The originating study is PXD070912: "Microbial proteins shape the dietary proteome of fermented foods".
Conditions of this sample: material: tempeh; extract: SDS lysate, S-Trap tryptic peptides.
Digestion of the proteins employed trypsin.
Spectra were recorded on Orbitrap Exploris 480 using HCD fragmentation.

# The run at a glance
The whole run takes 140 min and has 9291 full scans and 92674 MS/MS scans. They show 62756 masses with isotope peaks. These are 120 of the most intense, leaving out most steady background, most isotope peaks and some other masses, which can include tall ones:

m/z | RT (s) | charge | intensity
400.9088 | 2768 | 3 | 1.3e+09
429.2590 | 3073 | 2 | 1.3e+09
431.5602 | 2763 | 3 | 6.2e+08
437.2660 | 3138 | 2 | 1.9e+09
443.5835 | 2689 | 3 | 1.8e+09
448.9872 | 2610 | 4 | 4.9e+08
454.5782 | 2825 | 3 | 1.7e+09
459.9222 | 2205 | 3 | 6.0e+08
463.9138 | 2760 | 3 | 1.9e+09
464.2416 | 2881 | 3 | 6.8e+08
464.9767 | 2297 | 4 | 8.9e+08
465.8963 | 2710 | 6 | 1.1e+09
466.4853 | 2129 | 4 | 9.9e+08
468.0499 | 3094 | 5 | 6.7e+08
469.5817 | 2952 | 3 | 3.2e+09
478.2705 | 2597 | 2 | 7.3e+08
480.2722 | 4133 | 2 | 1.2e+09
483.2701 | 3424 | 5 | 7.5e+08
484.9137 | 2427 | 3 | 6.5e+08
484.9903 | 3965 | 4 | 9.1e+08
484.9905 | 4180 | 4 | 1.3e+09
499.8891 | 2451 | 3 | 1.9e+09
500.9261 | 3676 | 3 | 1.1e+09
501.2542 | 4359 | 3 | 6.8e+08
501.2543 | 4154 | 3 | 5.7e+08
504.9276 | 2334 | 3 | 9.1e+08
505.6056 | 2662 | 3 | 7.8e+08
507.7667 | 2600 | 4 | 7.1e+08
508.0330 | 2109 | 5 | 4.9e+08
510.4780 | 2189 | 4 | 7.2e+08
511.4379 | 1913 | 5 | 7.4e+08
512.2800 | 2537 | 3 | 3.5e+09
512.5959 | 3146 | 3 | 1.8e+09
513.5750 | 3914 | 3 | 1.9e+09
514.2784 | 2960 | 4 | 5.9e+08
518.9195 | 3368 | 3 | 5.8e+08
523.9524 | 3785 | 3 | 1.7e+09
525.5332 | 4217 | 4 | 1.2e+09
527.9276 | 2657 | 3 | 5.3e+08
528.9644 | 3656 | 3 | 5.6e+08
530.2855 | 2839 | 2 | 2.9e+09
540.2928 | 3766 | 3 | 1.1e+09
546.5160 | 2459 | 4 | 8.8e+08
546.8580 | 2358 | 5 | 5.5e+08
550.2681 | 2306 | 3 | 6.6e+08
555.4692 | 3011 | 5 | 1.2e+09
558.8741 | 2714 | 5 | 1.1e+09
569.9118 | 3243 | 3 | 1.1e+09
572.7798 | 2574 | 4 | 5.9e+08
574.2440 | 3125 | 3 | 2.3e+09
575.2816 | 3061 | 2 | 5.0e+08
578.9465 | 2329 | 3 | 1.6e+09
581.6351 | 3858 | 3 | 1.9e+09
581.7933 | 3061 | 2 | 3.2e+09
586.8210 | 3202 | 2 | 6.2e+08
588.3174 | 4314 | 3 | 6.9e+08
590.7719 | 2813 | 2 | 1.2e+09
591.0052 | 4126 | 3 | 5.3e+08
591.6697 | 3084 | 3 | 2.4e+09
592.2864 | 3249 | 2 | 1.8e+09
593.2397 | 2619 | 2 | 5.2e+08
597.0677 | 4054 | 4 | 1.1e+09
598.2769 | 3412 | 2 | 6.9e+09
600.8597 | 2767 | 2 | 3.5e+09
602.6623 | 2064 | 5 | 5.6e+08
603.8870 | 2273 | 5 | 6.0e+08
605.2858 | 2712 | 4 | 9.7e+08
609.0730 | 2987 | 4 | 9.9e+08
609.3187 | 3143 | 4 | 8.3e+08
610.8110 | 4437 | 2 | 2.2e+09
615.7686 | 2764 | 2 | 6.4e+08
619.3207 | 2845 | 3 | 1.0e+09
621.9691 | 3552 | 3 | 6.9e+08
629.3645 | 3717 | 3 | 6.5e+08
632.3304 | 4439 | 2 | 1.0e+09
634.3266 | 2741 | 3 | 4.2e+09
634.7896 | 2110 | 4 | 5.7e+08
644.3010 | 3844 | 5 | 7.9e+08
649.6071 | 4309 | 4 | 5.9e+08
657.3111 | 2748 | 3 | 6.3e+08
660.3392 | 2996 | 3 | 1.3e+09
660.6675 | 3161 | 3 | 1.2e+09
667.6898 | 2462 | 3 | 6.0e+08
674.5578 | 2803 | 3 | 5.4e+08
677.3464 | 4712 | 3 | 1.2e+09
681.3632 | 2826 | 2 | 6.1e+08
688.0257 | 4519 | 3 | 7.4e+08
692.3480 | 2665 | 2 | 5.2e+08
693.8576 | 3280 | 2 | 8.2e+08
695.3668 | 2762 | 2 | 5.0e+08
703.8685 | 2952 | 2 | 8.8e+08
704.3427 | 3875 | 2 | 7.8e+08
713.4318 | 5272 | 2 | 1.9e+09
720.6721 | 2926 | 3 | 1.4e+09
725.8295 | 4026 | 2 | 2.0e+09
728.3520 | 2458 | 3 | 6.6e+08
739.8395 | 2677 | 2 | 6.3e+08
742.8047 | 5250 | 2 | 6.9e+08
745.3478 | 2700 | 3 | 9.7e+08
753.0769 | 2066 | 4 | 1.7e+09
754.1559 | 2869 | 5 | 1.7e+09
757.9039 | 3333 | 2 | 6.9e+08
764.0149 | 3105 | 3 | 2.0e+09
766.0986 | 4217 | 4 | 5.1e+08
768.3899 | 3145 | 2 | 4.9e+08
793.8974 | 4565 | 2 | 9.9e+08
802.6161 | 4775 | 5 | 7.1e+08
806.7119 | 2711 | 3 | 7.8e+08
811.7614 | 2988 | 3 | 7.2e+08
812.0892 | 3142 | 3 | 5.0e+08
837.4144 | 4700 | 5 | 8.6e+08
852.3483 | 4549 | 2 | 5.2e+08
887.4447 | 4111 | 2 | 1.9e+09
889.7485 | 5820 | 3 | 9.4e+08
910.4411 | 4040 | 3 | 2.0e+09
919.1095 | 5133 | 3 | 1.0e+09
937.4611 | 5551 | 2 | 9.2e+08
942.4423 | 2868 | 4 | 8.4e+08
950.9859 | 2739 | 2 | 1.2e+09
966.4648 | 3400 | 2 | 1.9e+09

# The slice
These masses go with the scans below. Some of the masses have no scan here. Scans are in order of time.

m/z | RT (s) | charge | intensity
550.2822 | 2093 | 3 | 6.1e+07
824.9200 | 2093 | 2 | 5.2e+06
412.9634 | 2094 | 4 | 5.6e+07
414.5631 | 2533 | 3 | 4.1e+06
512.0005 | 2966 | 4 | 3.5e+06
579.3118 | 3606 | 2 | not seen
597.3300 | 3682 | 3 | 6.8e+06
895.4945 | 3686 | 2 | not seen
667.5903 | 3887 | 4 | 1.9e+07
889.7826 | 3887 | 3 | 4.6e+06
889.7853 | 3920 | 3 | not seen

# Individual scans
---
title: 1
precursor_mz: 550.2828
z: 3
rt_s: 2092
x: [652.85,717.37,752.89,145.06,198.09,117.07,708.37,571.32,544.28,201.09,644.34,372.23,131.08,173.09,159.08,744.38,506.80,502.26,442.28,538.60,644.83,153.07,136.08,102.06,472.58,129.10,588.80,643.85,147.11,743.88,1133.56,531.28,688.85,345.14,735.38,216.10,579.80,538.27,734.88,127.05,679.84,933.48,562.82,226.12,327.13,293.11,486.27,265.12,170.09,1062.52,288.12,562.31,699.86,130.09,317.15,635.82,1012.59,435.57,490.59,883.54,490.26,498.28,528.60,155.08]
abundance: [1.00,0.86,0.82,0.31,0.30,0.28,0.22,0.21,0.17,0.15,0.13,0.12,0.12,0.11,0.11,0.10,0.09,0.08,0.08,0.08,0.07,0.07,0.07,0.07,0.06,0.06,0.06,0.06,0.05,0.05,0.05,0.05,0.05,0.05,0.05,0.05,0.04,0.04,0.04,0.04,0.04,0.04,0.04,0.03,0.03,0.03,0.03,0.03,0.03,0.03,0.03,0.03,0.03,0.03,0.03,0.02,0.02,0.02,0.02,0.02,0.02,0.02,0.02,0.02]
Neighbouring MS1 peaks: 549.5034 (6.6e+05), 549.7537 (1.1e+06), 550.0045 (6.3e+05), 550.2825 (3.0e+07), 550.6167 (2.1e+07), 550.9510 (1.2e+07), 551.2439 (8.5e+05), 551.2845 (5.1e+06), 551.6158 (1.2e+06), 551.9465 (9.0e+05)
Assigned peaks: E immonium = 102.06, a2 = 117.07, b2-H2O = 127.05, y1-H2O = 129.10, y1-NH3 = 130.09, int SA-CO = 131.08, Y immonium = 136.08, b2 = 145.06, y1 = 147.11, int SA = 159.08, int AE-CO = 173.09, b3-H2O = 198.09, int AE = 201.09, b3 = 216.10, int PQ = 226.12, int EY-CO = 265.12, int SAE = 288.12, int EY = 293.11, a4 = 317.15, b4-H2O = 327.13, b4 = 345.14, y3 = 372.23, y7 2+ = 442.28, y4 = 486.27, y12 3+ = 502.26, y8 2+ = 506.80, y13 3+ = 531.28, precursor-H2O 3+ = 544.28, y9-H2O 2+ = 562.31, y9-H2O 2+ 13C = 562.82, y9 2+ = 571.32, y10-H2O 2+ = 643.85, y10-NH3 2+ = 644.34, y10 2+ = 652.85, y11-H2O 2+ = 708.37, y11 2+ = 717.37, y12-H2O 2+ = 743.88, y12-NH3 2+ = 744.38, y12 2+ = 752.89, y8 = 1012.59
Proposed sequence: GSAEYEELRKNPQK
How sure: confident
Next best: -

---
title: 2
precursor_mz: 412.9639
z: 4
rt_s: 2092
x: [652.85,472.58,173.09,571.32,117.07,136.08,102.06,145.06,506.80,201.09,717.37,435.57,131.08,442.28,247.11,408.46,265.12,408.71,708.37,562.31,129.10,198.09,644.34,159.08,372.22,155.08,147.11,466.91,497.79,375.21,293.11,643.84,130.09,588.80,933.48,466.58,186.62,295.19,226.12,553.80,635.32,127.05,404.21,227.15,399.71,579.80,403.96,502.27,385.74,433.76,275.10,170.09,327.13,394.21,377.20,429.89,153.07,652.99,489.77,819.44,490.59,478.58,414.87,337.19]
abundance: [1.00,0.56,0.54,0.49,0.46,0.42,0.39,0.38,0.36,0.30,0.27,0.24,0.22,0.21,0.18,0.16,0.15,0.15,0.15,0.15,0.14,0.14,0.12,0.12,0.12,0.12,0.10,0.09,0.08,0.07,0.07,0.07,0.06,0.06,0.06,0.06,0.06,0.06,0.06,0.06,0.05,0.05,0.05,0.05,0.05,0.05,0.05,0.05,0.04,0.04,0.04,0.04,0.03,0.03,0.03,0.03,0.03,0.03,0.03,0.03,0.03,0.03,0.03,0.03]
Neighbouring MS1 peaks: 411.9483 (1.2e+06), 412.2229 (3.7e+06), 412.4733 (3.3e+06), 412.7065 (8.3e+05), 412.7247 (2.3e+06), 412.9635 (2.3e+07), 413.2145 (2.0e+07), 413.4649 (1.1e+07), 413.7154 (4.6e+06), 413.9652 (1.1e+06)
Same neutral mass as scan 1, in a different charge state and at about the same time. Recurring here: scan 1's y1, y3, y7 2+, y8 2+, y9 2+, y10 2+, y11 2+ and y12 3+.
Assigned peaks: E immonium = 102.06, a2 = 117.07, b2-H2O = 127.05, y1-H2O = 129.10, y1-NH3 = 130.09, int SA-CO = 131.08, Y immonium = 136.08, b2 = 145.06, y1 = 147.11, int SA = 159.08, int AE-CO = 173.09, y3 2+ = 186.62, b3-H2O = 198.09, int AE = 201.09, int PQ = 226.12, int EY-CO = 265.12, int EY-H2O = 275.10, int EY = 293.11, y7 3+ = 295.19, b4-H2O = 327.13, y3 = 372.22, y6 2+ = 385.74, precursor-H2O 4+ = 408.46, precursor-NH3 4+ = 408.71, y10 3+ = 435.57, y7 2+ = 442.28, y11 3+ = 478.58, y8-H2O 2+ = 497.79, y12 3+ = 502.27, y8 2+ = 506.80, y9-H2O 2+ = 562.31, y9 2+ = 571.32, y10-H2O 2+ = 643.84, y10-NH3 2+ = 644.34, y10 2+ = 652.85, y11-H2O 2+ = 708.37, y11 2+ = 717.37
Proposed sequence: GSAEYEELRKNPQK
How sure: confident
Next best: -

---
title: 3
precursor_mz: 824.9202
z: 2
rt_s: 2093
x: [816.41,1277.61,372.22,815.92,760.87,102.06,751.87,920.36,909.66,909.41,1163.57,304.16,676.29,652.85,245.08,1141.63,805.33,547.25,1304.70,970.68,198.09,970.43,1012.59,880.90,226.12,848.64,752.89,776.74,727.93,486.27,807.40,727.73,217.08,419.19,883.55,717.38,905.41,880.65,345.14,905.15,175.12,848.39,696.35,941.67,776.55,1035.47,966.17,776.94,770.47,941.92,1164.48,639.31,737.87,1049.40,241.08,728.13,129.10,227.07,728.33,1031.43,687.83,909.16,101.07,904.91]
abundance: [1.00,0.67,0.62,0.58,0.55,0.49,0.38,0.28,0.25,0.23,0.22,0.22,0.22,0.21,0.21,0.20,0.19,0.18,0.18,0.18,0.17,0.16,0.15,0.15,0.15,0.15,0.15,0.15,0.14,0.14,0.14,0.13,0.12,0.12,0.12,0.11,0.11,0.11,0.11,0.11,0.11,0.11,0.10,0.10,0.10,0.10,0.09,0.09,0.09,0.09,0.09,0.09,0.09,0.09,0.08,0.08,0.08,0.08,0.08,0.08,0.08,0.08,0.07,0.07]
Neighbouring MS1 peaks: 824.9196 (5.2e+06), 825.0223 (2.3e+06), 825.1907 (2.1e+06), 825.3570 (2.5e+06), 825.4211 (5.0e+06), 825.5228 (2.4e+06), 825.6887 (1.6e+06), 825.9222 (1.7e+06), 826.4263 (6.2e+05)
The same neutral mass as scan 2, in a different charge state and at about the same time. Shared peaks include that scan's y3, y10 2+ and y11 2+.
Assigned peaks: Q immonium = 101.07, E immonium = 102.06, y1-H2O = 129.10, b3-H2O = 198.09, int PQ = 226.12, b4 = 345.14, y3 = 372.22, y4 = 486.27, b11 2+ = 639.31, y10 2+ = 652.85, b12 2+ = 687.83, y11 2+ = 717.38, b13 2+ = 751.87, y12 2+ = 752.89, y6 = 770.47, precursor-H2O 2+ = 815.92, precursor-NH3 2+ = 816.41, y7 = 883.55, y8 = 1012.59, b9 = 1035.47, y9 = 1141.63, b10 = 1163.57, b11 = 1277.61, y10 = 1304.70
Proposed sequence: GSAEYEELRKNPQK
How sure: confident
Next best: -

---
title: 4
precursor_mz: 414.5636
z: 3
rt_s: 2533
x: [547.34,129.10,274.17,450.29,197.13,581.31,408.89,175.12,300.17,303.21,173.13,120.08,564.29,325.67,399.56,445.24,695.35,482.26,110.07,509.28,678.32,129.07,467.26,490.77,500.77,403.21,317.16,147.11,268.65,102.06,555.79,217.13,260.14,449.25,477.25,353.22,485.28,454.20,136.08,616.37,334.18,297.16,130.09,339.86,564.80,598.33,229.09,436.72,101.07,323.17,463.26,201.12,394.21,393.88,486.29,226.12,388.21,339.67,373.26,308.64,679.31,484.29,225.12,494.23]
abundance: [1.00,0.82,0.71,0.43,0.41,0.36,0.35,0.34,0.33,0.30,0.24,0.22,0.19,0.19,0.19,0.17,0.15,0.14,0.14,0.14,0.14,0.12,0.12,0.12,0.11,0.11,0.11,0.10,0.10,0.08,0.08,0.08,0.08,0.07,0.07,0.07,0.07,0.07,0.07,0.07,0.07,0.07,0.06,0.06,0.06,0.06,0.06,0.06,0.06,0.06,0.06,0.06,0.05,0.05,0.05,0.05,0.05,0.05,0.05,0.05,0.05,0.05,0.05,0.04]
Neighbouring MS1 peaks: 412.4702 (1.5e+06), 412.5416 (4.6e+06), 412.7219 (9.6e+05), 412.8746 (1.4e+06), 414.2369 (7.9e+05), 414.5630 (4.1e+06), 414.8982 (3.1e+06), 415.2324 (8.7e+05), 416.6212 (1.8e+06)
Assigned peaks: none
Proposed sequence: no peptide assigned

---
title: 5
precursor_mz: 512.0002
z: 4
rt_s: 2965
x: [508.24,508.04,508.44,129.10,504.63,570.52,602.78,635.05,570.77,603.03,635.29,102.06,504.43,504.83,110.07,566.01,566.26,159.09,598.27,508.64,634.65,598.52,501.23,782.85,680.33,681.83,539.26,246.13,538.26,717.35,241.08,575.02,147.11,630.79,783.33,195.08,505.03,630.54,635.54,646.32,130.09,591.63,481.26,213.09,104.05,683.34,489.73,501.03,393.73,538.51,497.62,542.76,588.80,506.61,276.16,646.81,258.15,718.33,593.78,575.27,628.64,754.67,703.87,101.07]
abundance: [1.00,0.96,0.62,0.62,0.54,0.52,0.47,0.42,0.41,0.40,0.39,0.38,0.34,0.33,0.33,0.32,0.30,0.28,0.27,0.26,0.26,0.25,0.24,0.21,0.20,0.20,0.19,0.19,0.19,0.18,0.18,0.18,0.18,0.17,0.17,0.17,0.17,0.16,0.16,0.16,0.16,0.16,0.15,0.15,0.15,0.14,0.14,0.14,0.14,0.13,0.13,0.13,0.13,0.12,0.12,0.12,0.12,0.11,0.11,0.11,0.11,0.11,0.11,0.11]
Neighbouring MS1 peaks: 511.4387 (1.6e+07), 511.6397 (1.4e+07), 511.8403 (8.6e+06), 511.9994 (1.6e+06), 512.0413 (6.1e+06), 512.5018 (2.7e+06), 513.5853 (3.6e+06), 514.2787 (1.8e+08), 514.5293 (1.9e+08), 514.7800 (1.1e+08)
Assigned peaks: E immonium = 102.06, M immonium = 104.05, H immonium = 110.07, y3 2+ = 246.13, b4 = 481.26, y7 2+ = 489.73, y8 2+ = 539.26, y9 2+ = 588.80, y11 2+ = 681.83, b6 = 683.34, y12 2+ = 717.35
Proposed sequence: HVMIMAADVVKEDDC(+57.02)RR
How sure: probable
Next best: -

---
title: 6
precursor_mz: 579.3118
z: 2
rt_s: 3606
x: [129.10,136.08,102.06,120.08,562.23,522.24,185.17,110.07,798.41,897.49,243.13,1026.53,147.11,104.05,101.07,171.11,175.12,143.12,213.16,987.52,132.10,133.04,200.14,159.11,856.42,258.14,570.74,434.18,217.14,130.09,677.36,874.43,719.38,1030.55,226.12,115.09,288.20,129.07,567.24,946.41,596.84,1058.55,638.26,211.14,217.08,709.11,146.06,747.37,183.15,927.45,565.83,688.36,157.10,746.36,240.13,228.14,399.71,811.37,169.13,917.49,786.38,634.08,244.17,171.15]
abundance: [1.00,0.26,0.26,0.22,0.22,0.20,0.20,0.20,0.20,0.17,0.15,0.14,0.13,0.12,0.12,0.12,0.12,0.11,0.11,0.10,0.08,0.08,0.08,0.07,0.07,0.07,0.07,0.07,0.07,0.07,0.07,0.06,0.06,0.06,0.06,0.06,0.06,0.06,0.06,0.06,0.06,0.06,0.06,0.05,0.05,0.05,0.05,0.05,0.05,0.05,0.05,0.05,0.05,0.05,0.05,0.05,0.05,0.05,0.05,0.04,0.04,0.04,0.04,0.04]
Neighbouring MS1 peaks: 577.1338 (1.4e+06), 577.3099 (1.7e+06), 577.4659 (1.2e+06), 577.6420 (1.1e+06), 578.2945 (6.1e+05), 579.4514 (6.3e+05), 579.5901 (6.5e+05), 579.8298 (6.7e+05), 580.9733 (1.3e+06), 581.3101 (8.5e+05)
Assigned peaks: Q immonium = 101.07, E immonium = 102.06, y1 = 132.10, a2 = 143.12, b2 = 171.11, y2-H2O = 243.13, b7 2+ = 399.71, b7 = 798.41, y7-H2O = 856.42, y7 = 874.43, b8 = 897.49, y8 = 987.52, b9 = 1026.53, y9 = 1058.55
Proposed sequence: VALQRDDVEL
How sure: confident
Next best: -

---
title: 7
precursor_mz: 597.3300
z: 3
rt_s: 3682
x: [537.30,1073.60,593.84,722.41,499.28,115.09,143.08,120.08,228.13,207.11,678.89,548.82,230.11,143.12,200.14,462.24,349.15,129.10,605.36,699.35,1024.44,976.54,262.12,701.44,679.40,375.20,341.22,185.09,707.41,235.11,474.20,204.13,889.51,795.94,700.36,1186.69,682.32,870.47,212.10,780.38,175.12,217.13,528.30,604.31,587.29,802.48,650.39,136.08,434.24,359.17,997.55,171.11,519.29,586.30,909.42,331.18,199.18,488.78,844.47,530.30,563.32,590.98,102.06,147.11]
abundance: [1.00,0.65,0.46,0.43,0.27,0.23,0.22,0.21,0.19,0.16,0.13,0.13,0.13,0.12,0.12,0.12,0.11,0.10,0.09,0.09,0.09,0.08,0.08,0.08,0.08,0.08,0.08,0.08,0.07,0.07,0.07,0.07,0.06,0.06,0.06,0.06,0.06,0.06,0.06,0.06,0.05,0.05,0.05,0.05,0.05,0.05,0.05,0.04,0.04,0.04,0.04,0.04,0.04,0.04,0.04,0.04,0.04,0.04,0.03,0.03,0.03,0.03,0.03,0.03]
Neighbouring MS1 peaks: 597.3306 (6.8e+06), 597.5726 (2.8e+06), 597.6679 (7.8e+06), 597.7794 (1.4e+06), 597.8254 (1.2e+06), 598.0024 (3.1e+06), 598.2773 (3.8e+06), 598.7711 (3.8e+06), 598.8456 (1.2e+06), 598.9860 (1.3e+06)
Assigned peaks: a2 = 115.09, F immonium = 120.08, y1-H2O = 129.10, b2 = 143.08, int AV-CO = 143.12, y1 = 147.11, int AV = 171.11, int PS = 185.09, int AK = 200.14, y2 = 204.13, int SF-CO = 207.11, b3-H2O = 212.10, int NI = 228.13, b3 = 230.11, int SF = 235.11, int FN = 262.12, int NII = 341.22, b4-H2O = 359.17, int FNI = 375.20, int SFNI = 462.24, b5-NH3 = 474.20, y11 2+ = 488.78, y12-H2O 2+ = 528.30, y12 2+ = 537.30, b6-H2O = 586.30, b6-NH3 = 587.29, y13 2+ = 593.84, b6 = 604.31, y14 2+ = 650.39, y8 = 701.44, y15 2+ = 707.41, y9 = 802.48, y10 = 889.51, y11 = 976.54, y12 = 1073.60, y13 = 1186.69
Proposed sequence: AASFNIIPSSTGAAKAVGK
How sure: confident
Next best: -

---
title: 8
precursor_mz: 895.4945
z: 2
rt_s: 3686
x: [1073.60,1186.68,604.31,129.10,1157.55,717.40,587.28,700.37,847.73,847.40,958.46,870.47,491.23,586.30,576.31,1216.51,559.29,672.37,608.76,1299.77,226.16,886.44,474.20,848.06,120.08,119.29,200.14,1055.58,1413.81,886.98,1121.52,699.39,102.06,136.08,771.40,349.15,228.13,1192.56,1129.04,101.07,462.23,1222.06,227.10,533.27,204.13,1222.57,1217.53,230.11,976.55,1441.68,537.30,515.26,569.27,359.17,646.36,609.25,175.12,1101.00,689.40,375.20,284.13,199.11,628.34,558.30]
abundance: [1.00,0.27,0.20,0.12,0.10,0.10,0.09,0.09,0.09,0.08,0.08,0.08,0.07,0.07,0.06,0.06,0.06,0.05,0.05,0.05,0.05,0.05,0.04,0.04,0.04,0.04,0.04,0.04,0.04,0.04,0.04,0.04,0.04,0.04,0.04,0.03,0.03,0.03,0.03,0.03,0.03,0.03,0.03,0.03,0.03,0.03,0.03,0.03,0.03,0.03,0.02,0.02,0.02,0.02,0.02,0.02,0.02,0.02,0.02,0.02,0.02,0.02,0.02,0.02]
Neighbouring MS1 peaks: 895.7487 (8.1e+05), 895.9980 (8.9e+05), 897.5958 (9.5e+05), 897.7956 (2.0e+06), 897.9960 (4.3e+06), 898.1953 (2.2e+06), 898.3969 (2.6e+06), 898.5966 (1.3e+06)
Same neutral mass as scan 7, in a different charge state and at about the same time. Recurring here: that scan's b3, b6, y2, y11, y12, y12 2+ and y13.
Assigned peaks: F immonium = 120.08, y1-H2O = 129.10, int AK = 200.14, y2 = 204.13, int NI = 228.13, b3 = 230.11, b4-H2O = 359.17, int FNI = 375.20, int SFNI = 462.23, b5-NH3 = 474.20, b5 = 491.23, y12 2+ = 537.30, a6 = 576.31, b6-H2O = 586.30, b6-NH3 = 587.28, b6 = 604.31, a7 = 689.40, b7-H2O = 699.39, b7-NH3 = 700.37, b7 = 717.40, precursor-NH3 2+ = 886.98, y11 = 976.55, y12-H2O = 1055.58, y12 = 1073.60, y13 = 1186.68, y14 = 1299.77, y15 = 1413.81
Proposed sequence: AASFNIIPSSTGAAKAVGK
How sure: probable
Next best: -

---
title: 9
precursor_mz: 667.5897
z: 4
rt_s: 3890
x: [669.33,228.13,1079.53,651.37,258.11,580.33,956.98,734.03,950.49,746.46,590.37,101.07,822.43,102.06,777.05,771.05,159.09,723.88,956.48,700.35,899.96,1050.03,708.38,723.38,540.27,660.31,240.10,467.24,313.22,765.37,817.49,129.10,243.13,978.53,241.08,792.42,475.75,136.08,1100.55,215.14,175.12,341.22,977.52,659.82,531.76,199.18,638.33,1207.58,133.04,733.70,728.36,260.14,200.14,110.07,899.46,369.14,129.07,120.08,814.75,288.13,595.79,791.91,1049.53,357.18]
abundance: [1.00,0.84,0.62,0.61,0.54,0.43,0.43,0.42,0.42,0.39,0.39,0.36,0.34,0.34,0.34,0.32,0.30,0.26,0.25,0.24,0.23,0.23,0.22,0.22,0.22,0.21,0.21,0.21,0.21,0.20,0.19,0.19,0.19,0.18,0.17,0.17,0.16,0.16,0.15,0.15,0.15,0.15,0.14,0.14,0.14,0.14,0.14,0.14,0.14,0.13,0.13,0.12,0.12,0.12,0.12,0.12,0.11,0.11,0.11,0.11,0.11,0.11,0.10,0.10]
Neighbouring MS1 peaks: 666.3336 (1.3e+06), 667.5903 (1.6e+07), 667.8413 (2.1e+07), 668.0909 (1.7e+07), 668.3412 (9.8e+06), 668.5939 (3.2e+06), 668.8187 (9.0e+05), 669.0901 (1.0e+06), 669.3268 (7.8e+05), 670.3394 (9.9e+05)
Assigned peaks: Q immonium = 101.07, E immonium = 102.06, H immonium = 110.07, C(cam) immonium = 133.04, W immonium = 159.09, y1 = 175.12, a3 = 200.14, b3 = 228.13, a4 = 313.22, b4 = 341.22, y5 = 590.37, y7 = 746.46, y8 = 817.49, y9 = 977.52
Proposed sequence: GGLIETWNSQHPELQC(+57.02)AGVTVSKR
How sure: probable
Next best: -

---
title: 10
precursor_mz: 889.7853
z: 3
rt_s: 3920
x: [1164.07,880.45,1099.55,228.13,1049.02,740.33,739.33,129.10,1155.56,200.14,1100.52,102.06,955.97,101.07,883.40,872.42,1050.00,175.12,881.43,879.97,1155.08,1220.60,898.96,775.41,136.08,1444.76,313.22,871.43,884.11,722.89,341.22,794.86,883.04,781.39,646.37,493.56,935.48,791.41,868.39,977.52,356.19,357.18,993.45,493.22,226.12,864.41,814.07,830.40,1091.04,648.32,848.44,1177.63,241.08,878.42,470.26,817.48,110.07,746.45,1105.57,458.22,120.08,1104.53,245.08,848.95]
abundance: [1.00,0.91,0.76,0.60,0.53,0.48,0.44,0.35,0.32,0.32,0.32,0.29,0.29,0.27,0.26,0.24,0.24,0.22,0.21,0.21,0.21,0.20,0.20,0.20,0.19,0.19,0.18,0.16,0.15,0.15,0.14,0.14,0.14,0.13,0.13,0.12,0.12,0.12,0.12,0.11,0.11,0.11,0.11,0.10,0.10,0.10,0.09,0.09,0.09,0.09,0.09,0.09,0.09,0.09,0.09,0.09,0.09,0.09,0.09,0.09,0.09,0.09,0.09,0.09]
The same neutral mass as scan 9, in a different charge state. The peaks in common include scan 9's b3, b4, y1, y7, y8 and y9.
Assigned peaks: Q immonium = 101.07, E immonium = 102.06, H immonium = 110.07, y1 = 175.12, a3 = 200.14, b3 = 228.13, a4 = 313.22, b4 = 341.22, b5 = 470.26, y13 2+ = 722.89, y7 = 746.45, y14 2+ = 791.41, y21 3+ = 814.07, y8 = 817.48, b8 = 871.43, precursor-NH3 3+ = 884.11, y16 2+ = 898.96, y17 2+ = 955.97, y9 = 977.52, y18 2+ = 1049.02, y19-NH3 2+ = 1091.04, y19 2+ = 1099.55, y10 = 1105.57, y20-H2O 2+ = 1155.08, y20-NH3 2+ = 1155.56, y20 2+ = 1164.07, y21 2+ = 1220.60, y13 = 1444.76
Proposed sequence: GGLIETWNSQHPELQC(+57.02)AGVTVSKR
How sure: confident
Next best: -

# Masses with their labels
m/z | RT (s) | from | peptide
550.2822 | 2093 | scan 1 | GSAEYEELRKNPQK
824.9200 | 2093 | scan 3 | GSAEYEELRKNPQK
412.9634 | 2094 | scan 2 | GSAEYEELRKNPQK
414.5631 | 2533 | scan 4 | unassigned
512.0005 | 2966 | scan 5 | HVMIMAADVVKEDDC(+57.02)RR
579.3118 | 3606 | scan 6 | VALQRDDVEL
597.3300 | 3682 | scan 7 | AASFNIIPSSTGAAKAVGK
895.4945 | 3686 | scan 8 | AASFNIIPSSTGAAKAVGK
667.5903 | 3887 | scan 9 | GGLIETWNSQHPELQC(+57.02)AGVTVSKR
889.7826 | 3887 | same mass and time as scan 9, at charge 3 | GGLIETWNSQHPELQC(+57.02)AGVTVSKR
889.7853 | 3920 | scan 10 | GGLIETWNSQHPELQC(+57.02)AGVTVSKR